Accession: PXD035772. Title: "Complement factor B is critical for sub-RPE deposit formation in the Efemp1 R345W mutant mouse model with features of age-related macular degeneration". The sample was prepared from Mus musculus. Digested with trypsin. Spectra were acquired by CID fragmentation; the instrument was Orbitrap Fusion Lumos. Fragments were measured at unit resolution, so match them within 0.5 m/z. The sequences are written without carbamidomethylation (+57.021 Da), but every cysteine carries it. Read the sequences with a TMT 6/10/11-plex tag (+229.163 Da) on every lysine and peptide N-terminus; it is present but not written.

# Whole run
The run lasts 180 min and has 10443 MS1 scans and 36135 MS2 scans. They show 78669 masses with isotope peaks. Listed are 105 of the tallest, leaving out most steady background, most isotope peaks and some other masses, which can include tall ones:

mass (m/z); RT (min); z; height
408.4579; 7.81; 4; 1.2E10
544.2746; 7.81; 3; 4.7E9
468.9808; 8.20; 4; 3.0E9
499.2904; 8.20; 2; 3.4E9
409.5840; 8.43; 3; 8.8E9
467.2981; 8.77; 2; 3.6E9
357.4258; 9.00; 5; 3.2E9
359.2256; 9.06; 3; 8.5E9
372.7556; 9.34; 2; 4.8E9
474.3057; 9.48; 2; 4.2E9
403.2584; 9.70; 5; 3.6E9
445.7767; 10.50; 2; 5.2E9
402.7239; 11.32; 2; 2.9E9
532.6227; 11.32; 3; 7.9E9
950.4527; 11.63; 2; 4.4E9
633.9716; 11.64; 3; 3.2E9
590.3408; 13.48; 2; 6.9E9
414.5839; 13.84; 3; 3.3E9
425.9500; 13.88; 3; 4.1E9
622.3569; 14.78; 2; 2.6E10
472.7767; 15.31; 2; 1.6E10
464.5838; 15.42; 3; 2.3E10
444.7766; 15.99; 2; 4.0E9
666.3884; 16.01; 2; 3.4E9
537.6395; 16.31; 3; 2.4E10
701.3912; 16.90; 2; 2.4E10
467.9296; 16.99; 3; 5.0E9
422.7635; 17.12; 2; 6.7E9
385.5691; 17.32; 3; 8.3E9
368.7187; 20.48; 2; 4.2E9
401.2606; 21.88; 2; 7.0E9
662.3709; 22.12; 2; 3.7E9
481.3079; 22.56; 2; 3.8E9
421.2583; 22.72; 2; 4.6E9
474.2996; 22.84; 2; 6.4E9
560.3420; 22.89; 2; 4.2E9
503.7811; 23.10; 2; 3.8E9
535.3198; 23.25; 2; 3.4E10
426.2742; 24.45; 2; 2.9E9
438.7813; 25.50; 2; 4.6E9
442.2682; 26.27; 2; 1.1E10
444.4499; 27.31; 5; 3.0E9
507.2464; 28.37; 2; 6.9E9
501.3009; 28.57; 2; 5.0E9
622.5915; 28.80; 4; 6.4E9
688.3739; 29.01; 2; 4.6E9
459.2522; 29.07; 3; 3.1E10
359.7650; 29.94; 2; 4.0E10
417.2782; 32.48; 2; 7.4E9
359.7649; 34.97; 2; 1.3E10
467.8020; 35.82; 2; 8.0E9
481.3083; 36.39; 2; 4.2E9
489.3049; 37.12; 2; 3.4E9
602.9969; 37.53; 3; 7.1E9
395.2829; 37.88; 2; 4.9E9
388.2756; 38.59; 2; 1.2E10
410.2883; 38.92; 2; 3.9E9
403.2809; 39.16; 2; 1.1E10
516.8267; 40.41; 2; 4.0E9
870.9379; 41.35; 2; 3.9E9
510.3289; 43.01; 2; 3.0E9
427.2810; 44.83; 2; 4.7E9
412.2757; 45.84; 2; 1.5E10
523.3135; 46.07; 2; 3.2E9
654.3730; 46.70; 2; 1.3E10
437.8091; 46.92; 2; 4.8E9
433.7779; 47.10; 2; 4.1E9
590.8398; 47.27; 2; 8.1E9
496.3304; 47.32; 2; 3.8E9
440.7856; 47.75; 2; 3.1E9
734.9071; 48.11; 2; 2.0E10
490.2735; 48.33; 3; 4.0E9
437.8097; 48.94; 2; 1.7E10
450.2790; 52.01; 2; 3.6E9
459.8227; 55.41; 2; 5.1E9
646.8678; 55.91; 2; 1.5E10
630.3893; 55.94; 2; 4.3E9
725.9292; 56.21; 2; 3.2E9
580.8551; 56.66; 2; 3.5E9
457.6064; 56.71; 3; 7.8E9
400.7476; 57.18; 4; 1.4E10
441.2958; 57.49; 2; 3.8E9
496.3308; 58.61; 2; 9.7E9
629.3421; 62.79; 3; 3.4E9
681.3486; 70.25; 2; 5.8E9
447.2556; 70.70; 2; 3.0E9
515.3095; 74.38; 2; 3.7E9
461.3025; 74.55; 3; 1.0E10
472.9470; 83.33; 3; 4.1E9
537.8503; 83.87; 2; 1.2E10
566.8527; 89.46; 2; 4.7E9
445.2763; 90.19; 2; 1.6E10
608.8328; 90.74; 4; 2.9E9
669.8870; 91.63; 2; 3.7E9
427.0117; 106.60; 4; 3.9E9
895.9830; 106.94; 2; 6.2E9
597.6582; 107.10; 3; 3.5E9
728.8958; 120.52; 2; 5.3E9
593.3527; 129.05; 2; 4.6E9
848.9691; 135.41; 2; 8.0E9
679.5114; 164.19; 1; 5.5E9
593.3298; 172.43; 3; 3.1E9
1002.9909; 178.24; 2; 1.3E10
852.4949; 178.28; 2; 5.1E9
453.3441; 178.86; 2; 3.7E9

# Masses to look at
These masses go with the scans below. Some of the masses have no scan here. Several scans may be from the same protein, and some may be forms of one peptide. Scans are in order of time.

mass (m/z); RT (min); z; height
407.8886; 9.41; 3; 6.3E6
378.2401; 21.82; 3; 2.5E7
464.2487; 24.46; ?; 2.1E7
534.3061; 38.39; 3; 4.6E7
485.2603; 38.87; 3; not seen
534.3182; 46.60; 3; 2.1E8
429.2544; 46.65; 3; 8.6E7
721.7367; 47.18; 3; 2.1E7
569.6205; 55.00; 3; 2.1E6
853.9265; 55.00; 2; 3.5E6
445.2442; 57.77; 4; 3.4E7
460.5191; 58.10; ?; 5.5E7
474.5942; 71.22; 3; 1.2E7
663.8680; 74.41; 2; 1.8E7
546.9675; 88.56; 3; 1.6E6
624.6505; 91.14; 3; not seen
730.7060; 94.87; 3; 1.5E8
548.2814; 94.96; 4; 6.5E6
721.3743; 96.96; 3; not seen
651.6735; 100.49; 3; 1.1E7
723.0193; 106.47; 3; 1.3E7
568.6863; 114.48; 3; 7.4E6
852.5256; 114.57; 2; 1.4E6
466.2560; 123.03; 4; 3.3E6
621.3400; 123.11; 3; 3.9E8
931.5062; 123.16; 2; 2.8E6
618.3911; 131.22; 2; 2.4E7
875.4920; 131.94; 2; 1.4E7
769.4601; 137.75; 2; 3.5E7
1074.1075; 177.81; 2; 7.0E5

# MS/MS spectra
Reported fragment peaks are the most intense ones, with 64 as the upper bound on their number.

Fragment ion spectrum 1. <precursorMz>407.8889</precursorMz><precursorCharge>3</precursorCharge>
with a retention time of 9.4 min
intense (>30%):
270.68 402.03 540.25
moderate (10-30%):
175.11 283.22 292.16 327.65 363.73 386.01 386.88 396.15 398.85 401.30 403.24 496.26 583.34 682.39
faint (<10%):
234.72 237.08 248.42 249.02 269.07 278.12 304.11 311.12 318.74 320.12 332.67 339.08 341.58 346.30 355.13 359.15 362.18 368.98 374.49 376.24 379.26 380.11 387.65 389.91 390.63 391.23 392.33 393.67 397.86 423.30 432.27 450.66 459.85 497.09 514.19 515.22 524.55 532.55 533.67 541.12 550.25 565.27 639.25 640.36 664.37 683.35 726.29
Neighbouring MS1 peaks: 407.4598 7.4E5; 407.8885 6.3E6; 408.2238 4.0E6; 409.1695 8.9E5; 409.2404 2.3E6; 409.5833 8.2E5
Marked peaks:
175.11,y1
304.11,y2
403.24,y3
540.25,y4
270.68,y4^2
726.29,y6
363.73,y6^2
432.27,y7^2
359.15,b1
496.26,b2
583.34,b3
292.16,b3^2
682.39,b4
565.27,b3-H2O
332.67,b4-H2O^2
401.30,b5-H2O^2
402.03,parent-H2O^3
497.09,b2+i
541.12,y4+i
683.35,b4+i
Possible identities:
1. EHSVHVER 0.99

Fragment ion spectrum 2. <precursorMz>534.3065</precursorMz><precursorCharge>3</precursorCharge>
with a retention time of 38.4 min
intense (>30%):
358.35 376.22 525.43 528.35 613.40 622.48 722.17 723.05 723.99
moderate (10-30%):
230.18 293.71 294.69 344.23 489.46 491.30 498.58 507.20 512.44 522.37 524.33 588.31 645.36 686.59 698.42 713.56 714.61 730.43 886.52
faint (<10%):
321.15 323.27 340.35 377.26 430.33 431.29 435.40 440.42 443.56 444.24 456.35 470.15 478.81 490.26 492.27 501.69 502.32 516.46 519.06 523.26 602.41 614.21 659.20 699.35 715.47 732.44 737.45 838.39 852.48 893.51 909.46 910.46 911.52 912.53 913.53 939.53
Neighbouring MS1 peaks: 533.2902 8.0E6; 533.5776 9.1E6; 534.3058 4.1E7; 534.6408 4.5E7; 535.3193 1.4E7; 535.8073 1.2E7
Marked peaks:
376.22,y1
491.30,y2
588.31,y3
294.69,y3^2
645.36,y4
323.27,y4^2
732.44,y5
886.52,y7
444.24,y7^2
430.33,b2
293.71,b3^2
478.81,b7^2
507.20,b8^2
613.40,b10^2
698.42,b4-NH3
852.48,b6-NH3
939.53,b7-NH3
358.35,b4^2 or y1-H2O
528.35,parent-H2O^3
377.26,y1+i
492.27,y2+i
699.35,b4-NH3+i
Possible identities:
1. SLREPGSGPDK 0.99

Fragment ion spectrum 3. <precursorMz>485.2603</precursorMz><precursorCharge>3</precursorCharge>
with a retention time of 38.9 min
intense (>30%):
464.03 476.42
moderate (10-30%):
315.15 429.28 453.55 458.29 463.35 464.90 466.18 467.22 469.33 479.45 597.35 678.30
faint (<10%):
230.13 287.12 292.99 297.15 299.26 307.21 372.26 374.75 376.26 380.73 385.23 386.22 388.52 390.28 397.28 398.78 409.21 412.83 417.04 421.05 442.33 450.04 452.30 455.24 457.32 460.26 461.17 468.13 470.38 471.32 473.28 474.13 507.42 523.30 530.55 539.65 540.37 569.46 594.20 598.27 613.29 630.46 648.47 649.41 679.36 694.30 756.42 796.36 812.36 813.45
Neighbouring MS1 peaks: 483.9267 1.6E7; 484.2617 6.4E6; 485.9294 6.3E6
Marked peaks:
376.26,y1
523.30,y2
694.30,y4
429.28,y5^2
460.26,b2
597.35,b3
466.18,b6^2
479.45,parent-H2O^3
598.27,b3+i
Possible identities:
1. VMHYGNM[Oxidation]K 0.90
2. VM[Oxidation]HYGNMK 0.05

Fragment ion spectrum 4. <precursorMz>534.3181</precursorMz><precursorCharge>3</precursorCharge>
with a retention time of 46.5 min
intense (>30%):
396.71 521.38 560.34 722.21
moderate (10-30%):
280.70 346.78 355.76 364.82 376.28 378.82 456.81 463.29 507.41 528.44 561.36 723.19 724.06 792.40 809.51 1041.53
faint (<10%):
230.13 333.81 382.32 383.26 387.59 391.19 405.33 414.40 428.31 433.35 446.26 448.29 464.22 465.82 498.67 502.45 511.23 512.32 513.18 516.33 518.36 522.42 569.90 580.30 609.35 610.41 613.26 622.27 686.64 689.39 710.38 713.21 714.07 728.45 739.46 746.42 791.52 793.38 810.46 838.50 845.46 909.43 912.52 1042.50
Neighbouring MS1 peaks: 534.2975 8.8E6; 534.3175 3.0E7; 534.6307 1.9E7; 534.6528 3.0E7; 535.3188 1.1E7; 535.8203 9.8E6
Marked peaks:
376.28,y1
463.29,y2
560.34,y3
280.70,y3^2
689.39,y4
746.42,y5
845.46,y6
378.82,b4^2
428.31,b5^2
912.52,b6
456.81,b6^2
1041.53,b7
521.38,b7^2
569.90,b8^2
613.26,b9^2
446.26,y2-NH3
364.82,y5-H2O^2
609.35,b3-H2O
610.41,b3-NH3
739.46,b4-NH3
838.50,b5-NH3
528.44,parent-H2O^3
464.22,y2+i
561.36,y3+i
1042.50,b7+i
Possible identities:
1. RIQEVGEPSK 0.99

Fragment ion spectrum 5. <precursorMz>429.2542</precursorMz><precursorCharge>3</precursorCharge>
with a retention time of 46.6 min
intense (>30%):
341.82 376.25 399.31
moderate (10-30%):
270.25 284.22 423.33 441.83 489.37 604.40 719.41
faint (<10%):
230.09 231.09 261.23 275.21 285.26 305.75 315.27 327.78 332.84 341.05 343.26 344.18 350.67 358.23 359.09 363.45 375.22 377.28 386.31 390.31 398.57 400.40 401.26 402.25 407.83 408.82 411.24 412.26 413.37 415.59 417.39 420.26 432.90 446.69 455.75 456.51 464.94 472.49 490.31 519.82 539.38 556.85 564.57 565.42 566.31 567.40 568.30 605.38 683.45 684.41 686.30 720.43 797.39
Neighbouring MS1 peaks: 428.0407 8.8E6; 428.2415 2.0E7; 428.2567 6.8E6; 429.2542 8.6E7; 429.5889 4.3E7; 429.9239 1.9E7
Marked peaks:
376.25,y1
489.37,y2
604.40,y3
719.41,y4
343.26,b1
567.40,b3
284.22,b3^2
341.82,b4^2
797.39,b5
399.31,b5^2
455.75,b6^2
412.26,b2-H2O
423.33,parent-H2O^3
377.28,y1+i
490.31,y2+i
568.30,b3+i
605.38,y3+i
720.43,y4+i
Possible identities:
1. LSHDDIK 0.50
2. ISHDDLK 0.50

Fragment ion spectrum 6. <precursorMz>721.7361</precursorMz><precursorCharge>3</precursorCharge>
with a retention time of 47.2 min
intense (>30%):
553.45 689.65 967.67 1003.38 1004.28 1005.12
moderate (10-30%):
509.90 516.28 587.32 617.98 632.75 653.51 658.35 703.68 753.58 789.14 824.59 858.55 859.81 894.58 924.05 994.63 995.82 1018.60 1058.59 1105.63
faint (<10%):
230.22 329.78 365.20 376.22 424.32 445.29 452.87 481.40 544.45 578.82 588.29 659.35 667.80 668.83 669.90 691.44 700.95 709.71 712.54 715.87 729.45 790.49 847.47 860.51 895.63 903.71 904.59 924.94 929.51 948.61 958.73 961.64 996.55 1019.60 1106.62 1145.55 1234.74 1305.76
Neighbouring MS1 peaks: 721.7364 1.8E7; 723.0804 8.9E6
Marked peaks:
376.22,y1
790.49,y3
847.47,y4
424.32,y4^2
452.87,y5^2
961.64,y6
481.40,y6^2
1018.60,y7
509.90,y7^2
1105.63,y8
553.45,y8^2
1234.74,y9
617.98,y9^2
1305.76,y10
653.51,y10^2
753.58,y12^2
789.14,y13^2
824.59,y14^2
859.81,y15^2
924.05,y17^2
445.29,b3
516.28,b4
587.32,b5
658.35,b6
729.45,b7
365.20,b7^2
858.55,b8
929.51,b9
1058.59,b10
1145.55,b11
894.58,b17^2
588.29,b5+i
659.35,b6+i
1019.60,y7+i
1106.62,y8+i
Possible identities:
1. SGAAAAAEAESGGGGGKK 0.99

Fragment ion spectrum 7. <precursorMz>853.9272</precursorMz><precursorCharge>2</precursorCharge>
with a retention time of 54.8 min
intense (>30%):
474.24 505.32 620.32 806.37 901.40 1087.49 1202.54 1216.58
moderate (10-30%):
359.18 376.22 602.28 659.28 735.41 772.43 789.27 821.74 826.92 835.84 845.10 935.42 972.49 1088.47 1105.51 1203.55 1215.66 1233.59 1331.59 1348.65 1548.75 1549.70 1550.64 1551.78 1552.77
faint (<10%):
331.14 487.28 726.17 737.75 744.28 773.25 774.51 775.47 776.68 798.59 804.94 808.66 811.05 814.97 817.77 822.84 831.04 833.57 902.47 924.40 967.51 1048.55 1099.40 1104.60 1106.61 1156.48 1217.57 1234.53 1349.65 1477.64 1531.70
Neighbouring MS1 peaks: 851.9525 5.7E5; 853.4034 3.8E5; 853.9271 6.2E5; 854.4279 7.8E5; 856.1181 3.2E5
Marked peaks:
376.22,y1
505.32,y2
620.32,y3
735.41,y4
806.37,y5
935.42,y6
1048.55,y7
1105.51,y8
1233.59,y9
1348.65,y10
359.18,b1
474.24,b2
602.28,b3
659.28,b4
772.43,b5
901.40,b6
972.49,b7
1087.49,b8
1202.54,b9
1331.59,b10
487.28,y2-H2O
789.27,y5-NH3
1215.66,y9-H2O
1216.58,y9-NH3
331.14,a1
845.10,parent-H2O^2
902.47,b6+i
1106.61,y8+i
1203.55,b9+i
1217.57,y9-NH3+i
1234.53,y9+i
1349.65,y10+i
Possible identities:
1. EDQGLEADDEK 0.99

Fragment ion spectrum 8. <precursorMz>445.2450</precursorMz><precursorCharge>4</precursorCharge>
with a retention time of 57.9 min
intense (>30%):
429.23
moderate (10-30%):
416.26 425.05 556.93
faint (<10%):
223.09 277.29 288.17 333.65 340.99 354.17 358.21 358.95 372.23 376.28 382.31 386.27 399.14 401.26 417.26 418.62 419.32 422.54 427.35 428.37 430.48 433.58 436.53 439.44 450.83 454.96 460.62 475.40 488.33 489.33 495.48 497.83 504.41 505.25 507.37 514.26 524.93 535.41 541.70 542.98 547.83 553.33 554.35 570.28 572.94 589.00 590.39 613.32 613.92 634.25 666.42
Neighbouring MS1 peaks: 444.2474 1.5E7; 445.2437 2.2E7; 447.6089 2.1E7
Marked peaks:
288.17,y2
416.26,y3
553.33,y4
277.29,y4^2
504.41,y8^2
572.94,y9^2
386.27,b5^2
450.83,b6^2
507.37,b7^2
556.93,b8^2
613.32,b9^2
417.26,y3+i
554.35,y4+i
Possible identities:
1. GAM[Oxidation]EHELVLHQLR 0.99

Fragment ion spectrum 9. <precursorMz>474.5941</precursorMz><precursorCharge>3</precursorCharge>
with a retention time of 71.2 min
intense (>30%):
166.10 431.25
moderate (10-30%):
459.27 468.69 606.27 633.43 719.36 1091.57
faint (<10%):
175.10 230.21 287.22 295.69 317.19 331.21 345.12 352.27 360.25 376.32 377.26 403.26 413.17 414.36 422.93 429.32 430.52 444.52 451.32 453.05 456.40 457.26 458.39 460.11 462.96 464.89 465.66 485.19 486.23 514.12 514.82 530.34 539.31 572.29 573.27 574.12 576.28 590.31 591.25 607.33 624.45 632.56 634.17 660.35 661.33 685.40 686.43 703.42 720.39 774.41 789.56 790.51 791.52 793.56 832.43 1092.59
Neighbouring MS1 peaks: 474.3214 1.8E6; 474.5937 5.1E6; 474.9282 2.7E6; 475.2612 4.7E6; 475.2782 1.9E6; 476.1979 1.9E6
Marked peaks:
175.10,y1
331.21,y2
166.10,y2^2
590.31,y5
295.69,y5^2
703.42,y6
352.27,y6^2
539.31,y9^2
345.12,b1
459.27,b2
606.27,b3
719.36,b4
832.43,b5
1091.57,b8
624.45,b9^2
486.23,y4-NH3
572.29,y5-H2O
573.27,y5-NH3
685.40,y6-H2O
317.19,a1
431.25,a2
468.69,parent-H2O^3
574.12,y5-NH3+i
591.25,y5+i
607.33,b3+i
720.39,b4+i
1092.59,b8+i
Possible identities:
1. DNFIISGDRR 0.99

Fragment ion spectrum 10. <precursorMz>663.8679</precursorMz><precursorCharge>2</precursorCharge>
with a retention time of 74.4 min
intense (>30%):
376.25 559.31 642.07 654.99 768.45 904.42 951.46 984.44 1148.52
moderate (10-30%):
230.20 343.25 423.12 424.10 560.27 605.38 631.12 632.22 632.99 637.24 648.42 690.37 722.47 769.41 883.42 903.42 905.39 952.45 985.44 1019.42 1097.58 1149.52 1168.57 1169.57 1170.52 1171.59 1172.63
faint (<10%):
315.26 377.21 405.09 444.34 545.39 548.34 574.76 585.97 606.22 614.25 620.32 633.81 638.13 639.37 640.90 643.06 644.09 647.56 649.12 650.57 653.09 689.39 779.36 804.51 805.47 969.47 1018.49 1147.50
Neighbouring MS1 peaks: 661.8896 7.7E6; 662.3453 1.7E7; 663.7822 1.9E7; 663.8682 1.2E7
Marked peaks:
376.25,y1
548.34,y3
605.38,y4
768.45,y5
883.42,y6
984.44,y7
343.25,b1
444.34,b2
559.31,b3
722.47,b4
779.36,b5
951.46,b7
315.26,a1
654.99,parent-H2O^2
377.21,y1+i
560.27,b3+i
606.22,y4+i
769.41,y5+i
952.45,b7+i
985.44,y7+i
Possible identities:
1. ITDYGGDK 0.99

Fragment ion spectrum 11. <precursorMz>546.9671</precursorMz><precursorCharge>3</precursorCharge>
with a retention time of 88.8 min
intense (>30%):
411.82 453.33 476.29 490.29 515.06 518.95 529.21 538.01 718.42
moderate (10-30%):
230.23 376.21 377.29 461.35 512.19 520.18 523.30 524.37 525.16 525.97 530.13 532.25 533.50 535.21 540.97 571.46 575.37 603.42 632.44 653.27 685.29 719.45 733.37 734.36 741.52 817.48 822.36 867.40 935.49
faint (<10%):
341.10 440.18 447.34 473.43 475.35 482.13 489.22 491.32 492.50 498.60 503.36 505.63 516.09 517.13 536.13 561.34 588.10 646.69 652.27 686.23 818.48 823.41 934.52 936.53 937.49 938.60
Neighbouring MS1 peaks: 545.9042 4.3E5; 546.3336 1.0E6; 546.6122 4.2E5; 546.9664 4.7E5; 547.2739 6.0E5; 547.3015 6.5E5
Marked peaks:
376.21,y1
490.29,y2
603.42,y3
718.42,y4
817.48,y5
685.29,b3
822.36,b4
411.82,b4^2
461.35,b5^2
518.95,b6^2
575.37,b7^2
632.44,b8^2
540.97,parent-H2O^3
491.32,y2+i
686.23,b3+i
719.45,y4+i
818.48,y5+i
823.41,b4+i
Possible identities:
1. YYEHVDINK 0.99

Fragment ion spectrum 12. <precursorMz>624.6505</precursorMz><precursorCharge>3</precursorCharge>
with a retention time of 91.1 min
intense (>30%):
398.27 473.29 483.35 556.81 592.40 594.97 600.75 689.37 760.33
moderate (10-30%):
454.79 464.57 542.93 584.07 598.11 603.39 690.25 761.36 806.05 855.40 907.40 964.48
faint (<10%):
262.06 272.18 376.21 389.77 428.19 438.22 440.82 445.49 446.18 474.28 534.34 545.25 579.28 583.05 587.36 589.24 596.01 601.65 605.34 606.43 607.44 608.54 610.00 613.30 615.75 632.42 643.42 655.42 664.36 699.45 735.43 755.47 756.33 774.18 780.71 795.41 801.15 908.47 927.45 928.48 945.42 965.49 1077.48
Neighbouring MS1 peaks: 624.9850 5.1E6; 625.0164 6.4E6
Marked peaks:
272.18,y2
545.25,y4
632.42,y5
689.37,y6
760.33,y7
907.40,y8
964.48,y9
1077.48,y10
438.22,b2
795.41,b5
398.27,b5^2
483.35,b7^2
556.81,b8^2
592.40,b9^2
664.36,b11^2
801.15,b13^2
534.34,b3-H2O
690.25,y6+i
761.36,y7+i
Possible identities:
1. AHNQDLGFAGSCLPR 0.99

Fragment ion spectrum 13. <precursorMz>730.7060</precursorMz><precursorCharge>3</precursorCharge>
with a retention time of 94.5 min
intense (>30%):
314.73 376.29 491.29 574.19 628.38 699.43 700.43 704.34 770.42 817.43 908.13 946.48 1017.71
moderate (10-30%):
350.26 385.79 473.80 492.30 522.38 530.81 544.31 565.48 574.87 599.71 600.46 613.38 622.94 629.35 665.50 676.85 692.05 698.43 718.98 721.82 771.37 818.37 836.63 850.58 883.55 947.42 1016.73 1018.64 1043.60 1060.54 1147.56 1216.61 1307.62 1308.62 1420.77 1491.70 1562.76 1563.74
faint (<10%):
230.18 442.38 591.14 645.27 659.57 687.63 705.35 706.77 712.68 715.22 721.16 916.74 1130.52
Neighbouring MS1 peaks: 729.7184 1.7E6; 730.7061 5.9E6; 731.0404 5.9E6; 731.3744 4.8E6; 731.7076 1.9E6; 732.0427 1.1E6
Marked peaks:
376.29,y1
491.29,y2
628.38,y3
314.73,y3^2
699.43,y4
350.26,y4^2
770.42,y5
385.79,y5^2
883.55,y6
442.38,y6^2
1043.60,y7
522.38,y7^2
1130.52,y8
622.94,y9^2
687.63,y10^2
544.31,b3
704.34,b4
817.43,b5
946.48,b6
1060.54,b7
530.81,b7^2
1147.56,b8
574.19,b8^2
1307.62,b9
1420.77,b10
1491.70,b11
1562.76,b12
850.58,b13^2
908.13,b14^2
645.27,b9-H2O^2
492.30,y2+i
629.35,y3+i
700.43,y4+i
705.35,b4+i
771.37,y5+i
818.37,b5+i
947.42,b6+i
1308.62,b9+i
1563.74,b12+i
Possible identities:
1. NSLCIENSCIAAHDK 0.99

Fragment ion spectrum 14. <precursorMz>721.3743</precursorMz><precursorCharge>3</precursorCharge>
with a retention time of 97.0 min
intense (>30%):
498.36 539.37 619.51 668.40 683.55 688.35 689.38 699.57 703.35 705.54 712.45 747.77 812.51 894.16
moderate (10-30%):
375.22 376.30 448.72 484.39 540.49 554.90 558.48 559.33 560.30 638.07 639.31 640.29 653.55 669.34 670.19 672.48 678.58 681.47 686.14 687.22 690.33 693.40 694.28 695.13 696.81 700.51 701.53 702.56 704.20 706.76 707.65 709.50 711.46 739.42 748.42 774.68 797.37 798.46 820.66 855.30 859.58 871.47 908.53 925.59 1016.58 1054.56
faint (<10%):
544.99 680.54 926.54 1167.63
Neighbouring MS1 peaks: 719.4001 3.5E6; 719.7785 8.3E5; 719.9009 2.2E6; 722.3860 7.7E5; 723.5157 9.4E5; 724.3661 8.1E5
Marked peaks:
376.30,y1
539.37,y2
668.40,y3
797.37,y4
925.59,y5
1054.56,y6
1167.63,y7
375.22,b4^2
448.72,b5^2
498.36,b6^2
554.90,b7^2
619.51,b8^2
683.55,b9^2
747.77,b10^2
812.51,b11^2
894.16,b12^2
540.49,y2+i
669.34,y3+i
798.46,y4+i
926.54,y5+i
Possible identities:
1. NHHMFVLEQEEYK 0.99

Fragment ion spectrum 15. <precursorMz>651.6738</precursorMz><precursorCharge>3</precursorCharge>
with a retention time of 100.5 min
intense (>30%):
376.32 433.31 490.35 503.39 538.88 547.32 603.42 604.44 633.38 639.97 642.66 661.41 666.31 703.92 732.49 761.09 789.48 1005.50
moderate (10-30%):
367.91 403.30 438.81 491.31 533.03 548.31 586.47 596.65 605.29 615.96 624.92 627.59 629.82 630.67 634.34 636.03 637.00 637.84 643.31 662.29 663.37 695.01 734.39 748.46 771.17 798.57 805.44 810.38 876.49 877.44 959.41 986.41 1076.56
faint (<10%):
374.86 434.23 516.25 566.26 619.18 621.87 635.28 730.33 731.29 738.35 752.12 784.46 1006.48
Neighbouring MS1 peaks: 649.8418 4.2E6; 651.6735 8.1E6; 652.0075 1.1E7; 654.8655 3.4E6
Marked peaks:
376.32,y1
433.31,y2
490.35,y3
547.32,y4
661.41,y6
748.46,y7
374.86,y7^2
877.44,y8
734.39,b6
805.44,b7
876.49,b8
1005.50,b9
503.39,b9^2
1076.56,b10
538.88,b10^2
603.42,b11^2
703.92,b14^2
732.49,b15^2
761.09,b16^2
666.31,b13-H2O^2
695.01,b14-H2O^2
434.23,y2+i
491.31,y3+i
548.31,y4+i
662.29,y6+i
1006.48,b9+i
Possible identities:
1. FSGAAAAAEAESGGGGGK 0.99

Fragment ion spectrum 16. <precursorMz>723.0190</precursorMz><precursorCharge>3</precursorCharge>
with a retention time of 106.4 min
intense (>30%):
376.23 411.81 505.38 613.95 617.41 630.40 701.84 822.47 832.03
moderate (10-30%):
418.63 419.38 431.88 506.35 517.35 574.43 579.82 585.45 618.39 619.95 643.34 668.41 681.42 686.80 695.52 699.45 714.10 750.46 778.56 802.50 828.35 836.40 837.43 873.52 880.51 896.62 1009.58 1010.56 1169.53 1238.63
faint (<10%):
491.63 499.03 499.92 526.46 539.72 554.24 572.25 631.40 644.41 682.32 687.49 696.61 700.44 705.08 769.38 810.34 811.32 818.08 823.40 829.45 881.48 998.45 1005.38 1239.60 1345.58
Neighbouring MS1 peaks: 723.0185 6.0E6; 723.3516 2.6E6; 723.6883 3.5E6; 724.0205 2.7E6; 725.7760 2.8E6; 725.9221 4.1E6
Marked peaks:
376.23,y1
505.38,y2
668.41,y3
998.45,y6
579.82,y7^2
769.38,y10^2
517.35,b3
630.40,b4
880.51,b6
1009.58,b7
1169.53,b8
585.45,b8^2
750.46,b11^2
832.03,b12^2
896.62,b13^2
699.45,b5-H2O
506.35,y2+i
631.40,b4+i
881.48,b6+i
1010.56,b7+i
Possible identities:
1. STVISYECCP[Oxidation]GYEK 0.70
2. anything else 0.30

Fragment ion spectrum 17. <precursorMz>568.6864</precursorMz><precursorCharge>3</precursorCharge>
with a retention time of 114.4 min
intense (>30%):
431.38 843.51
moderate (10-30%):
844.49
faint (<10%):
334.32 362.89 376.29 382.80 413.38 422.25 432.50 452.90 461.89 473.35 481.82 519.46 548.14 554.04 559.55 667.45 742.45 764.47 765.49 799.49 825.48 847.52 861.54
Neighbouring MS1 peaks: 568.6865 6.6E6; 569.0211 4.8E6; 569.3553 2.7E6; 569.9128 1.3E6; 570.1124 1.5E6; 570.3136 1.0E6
Marked peaks:
334.32,y4^2
764.47,y5
382.80,y5^2
861.54,y6
431.38,y6^2
481.82,y7^2
742.45,b6
843.51,b7
413.38,b7-H2O^2
461.89,b8-H2O^2
765.49,y5+i
844.49,b7+i
Possible identities:
1. LVGATATPPPPPK 0.99

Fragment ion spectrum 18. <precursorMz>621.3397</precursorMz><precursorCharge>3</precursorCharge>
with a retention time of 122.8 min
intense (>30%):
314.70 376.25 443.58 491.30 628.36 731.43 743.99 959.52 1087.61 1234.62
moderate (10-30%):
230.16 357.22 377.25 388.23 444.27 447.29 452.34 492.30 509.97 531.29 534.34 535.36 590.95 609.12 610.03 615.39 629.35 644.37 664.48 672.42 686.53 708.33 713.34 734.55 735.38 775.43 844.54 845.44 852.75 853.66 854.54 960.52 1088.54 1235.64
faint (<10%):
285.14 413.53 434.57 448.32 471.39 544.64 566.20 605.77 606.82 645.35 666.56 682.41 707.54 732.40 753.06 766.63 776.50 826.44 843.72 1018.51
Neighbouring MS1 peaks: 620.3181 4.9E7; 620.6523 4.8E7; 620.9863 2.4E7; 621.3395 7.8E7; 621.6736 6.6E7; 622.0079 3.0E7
Marked peaks:
376.25,y1
491.30,y2
628.36,y3
314.70,y3^2
775.43,y4
388.23,y4^2
452.34,y5^2
1018.51,y6
509.97,y6^2
566.20,y7^2
610.03,y8^2
666.56,y9^2
766.63,y11^2
531.29,b3
644.37,b4
731.43,b5
844.54,b6
959.52,b7
1087.61,b8
544.64,b8^2
1234.62,b9
686.53,b10^2
743.99,b11^2
713.34,b5-H2O
826.44,b6-H2O
471.39,b7-H2O^2
615.39,parent-H2O^3
377.25,y1+i
492.30,y2+i
629.35,y3+i
645.35,b4+i
732.40,b5+i
776.50,y4+i
845.44,b6+i
960.52,b7+i
1088.54,b8+i
1235.64,b9+i
Possible identities:
1. TAELSLDQFHDK 0.99

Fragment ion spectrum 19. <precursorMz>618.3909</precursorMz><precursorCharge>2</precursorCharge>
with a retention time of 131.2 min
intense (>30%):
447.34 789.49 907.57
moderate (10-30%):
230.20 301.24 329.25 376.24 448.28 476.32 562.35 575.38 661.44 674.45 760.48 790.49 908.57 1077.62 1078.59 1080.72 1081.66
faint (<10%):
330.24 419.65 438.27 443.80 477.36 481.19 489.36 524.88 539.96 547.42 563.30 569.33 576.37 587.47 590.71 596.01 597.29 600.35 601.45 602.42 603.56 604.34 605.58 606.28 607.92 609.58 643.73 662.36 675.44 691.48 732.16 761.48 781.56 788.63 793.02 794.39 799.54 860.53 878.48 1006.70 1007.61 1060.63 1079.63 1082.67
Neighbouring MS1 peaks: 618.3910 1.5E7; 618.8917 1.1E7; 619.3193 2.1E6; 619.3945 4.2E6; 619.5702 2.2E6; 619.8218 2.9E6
Marked peaks:
376.24,y1
447.34,y2
562.35,y3
661.44,y4
760.48,y5
907.57,y6
329.25,b1
476.32,b2
575.38,b3
674.45,b4
789.49,b5
860.53,b6
301.24,a1
547.42,a3
609.58,parent-H2O^2
477.36,b2+i
563.30,y3+i
576.37,b3+i
662.36,y4+i
675.44,b4+i
790.49,b5+i
908.57,y6+i
Possible identities:
1. VFVVDAK 0.99

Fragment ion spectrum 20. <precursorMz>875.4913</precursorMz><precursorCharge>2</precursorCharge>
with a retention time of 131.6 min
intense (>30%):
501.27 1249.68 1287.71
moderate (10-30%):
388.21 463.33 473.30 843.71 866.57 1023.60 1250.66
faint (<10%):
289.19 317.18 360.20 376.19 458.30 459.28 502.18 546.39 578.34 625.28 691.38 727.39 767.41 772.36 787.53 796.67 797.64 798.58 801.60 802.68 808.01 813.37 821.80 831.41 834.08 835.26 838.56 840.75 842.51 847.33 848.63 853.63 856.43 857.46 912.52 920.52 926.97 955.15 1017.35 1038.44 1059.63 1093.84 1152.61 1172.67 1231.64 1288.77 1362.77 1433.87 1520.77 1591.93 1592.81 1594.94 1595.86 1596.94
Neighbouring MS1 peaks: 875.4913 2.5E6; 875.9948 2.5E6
Marked peaks:
376.19,y1
463.33,y2
578.34,y3
691.38,y4
838.56,y5
1023.60,y7
1152.61,y8
1249.68,y9
1362.77,y10
1433.87,y11
317.18,b1
388.21,b2
501.27,b3
727.39,b5
912.52,b7
1059.63,b8
1172.67,b9
1287.71,b10
1231.64,y9-H2O
289.19,a1
360.20,a2
473.30,a3
866.57,parent-H2O^2
502.18,b3+i
1250.66,y9+i
1288.77,b10+i
Possible identities:
1. SAIPEGQFIDSK 0.99

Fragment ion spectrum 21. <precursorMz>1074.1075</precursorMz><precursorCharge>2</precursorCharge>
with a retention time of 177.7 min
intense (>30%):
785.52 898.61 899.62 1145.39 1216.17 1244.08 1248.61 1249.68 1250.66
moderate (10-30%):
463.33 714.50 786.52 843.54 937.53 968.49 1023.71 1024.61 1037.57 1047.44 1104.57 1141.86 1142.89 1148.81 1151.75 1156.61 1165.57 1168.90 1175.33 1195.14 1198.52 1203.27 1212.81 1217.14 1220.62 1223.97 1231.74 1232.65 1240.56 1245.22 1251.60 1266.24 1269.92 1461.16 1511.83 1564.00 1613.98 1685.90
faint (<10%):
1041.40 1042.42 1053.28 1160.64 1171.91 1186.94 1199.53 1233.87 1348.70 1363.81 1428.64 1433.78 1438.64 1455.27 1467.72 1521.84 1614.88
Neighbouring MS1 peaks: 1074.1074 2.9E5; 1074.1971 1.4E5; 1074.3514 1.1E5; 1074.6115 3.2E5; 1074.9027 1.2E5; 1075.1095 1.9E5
Compared with scan 20, the neutral mass is about 397.23 Da heavier. The peaks in common include scan 20's y2, y7, y9 and y11. Moved by the same mass: scan 20's b1 to 714.50 (b5 here), b2 to 785.52 (b6 here), b3 to 898.61 (b7 here).
Marked peaks:
463.33,y2
1023.71,y7
1249.68,y9
1433.78,y11
714.50,b5
785.52,b6
898.61,b7
1231.74,y9-H2O
1232.65,y9-NH3
786.52,b6+i
899.62,b7+i
1024.61,y7+i
Possible identities:
1. VLNASAIPEGQFIDSK 0.90

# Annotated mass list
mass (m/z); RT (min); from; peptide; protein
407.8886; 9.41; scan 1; EHSVHVER; Lama2
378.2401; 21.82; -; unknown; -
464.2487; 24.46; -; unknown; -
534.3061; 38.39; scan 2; SLREPGSGPDK; Heph
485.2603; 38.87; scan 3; VMHYGNM[Oxidation]K (site uncertain); Myh1 (or a close relative)
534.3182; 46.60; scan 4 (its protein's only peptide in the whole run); RIQEVGEPSK; Sec62 (rests on one peptide)
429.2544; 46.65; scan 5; LSHDDIK (I or L uncertain); Snrnp200 (or a close relative)
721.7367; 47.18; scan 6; SGAAAAAEAESGGGGGKK; Myh1
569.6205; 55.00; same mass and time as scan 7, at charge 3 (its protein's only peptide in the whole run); EDQGLEADDEK; Rabgap1l (or a close relative) (rests on one peptide)
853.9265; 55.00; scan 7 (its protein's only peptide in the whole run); EDQGLEADDEK; Rabgap1l (or a close relative) (rests on one peptide)
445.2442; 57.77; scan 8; GAM[Oxidation]EHELVLHQLR; Myh1 (or a close relative)
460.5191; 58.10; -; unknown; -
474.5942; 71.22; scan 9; DNFIISGDRR; Canx
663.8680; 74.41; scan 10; ITDYGGDK; Snrnp200
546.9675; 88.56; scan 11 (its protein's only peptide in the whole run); YYEHVDINK; Ap4s1 (rests on one peptide)
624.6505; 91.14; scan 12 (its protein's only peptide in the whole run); AHNQDLGFAGSCLPR; Col4a6 (rests on one peptide)
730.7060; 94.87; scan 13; NSLCIENSCIAAHDK; Tgfbi
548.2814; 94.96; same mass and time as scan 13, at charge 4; NSLCIENSCIAAHDK; Tgfbi
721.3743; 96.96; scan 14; NHHMFVLEQEEYK; Myh1 (or a close relative)
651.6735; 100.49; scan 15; FSGAAAAAEAESGGGGGK; Myh1
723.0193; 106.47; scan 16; STVISYECCP[Oxidation]GYEK (uncertain); Tgfbi, if the peptide is right
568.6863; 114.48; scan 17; LVGATATPPPPPK; Fyttd1
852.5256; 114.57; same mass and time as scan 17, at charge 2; LVGATATPPPPPK; Fyttd1
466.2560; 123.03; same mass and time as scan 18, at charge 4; TAELSLDQFHDK; Canx
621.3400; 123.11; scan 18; TAELSLDQFHDK; Canx
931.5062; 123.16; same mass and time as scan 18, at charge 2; TAELSLDQFHDK; Canx
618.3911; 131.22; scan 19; VFVVDAK; Myh1 (or a close relative)
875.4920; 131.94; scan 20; SAIPEGQFIDSK; Myh1 (or a close relative)
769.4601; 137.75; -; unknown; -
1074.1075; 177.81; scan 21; VLNASAIPEGQFIDSK; Myh1 (or a close relative)

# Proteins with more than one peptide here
- Scans 3, 6, 8, 14, 15, 19, 20 and 21: 8 peptides of Myosin-1 (Myh1, Q5SX40). These scans cover residues 38-44, 359-366, 493-505, 624-642, 689-701 and 731-746 of its 1942 residues. 6 of the peptides could also come from a close relative.
- Scans 5 and 10: 2 peptides of U5 small nuclear ribonucleoprotein 200 kDa helicase (Snrnp200, Q6P4T2). These scans cover residues 179-186 and 938-944 of its 2136 residues. 1 of the peptides could also come from a close relative.
- Scans 9 and 18: 2 peptides of Calnexin (Canx, P35564). These scans cover residues 172-183 and 437-446 of its 591 residues.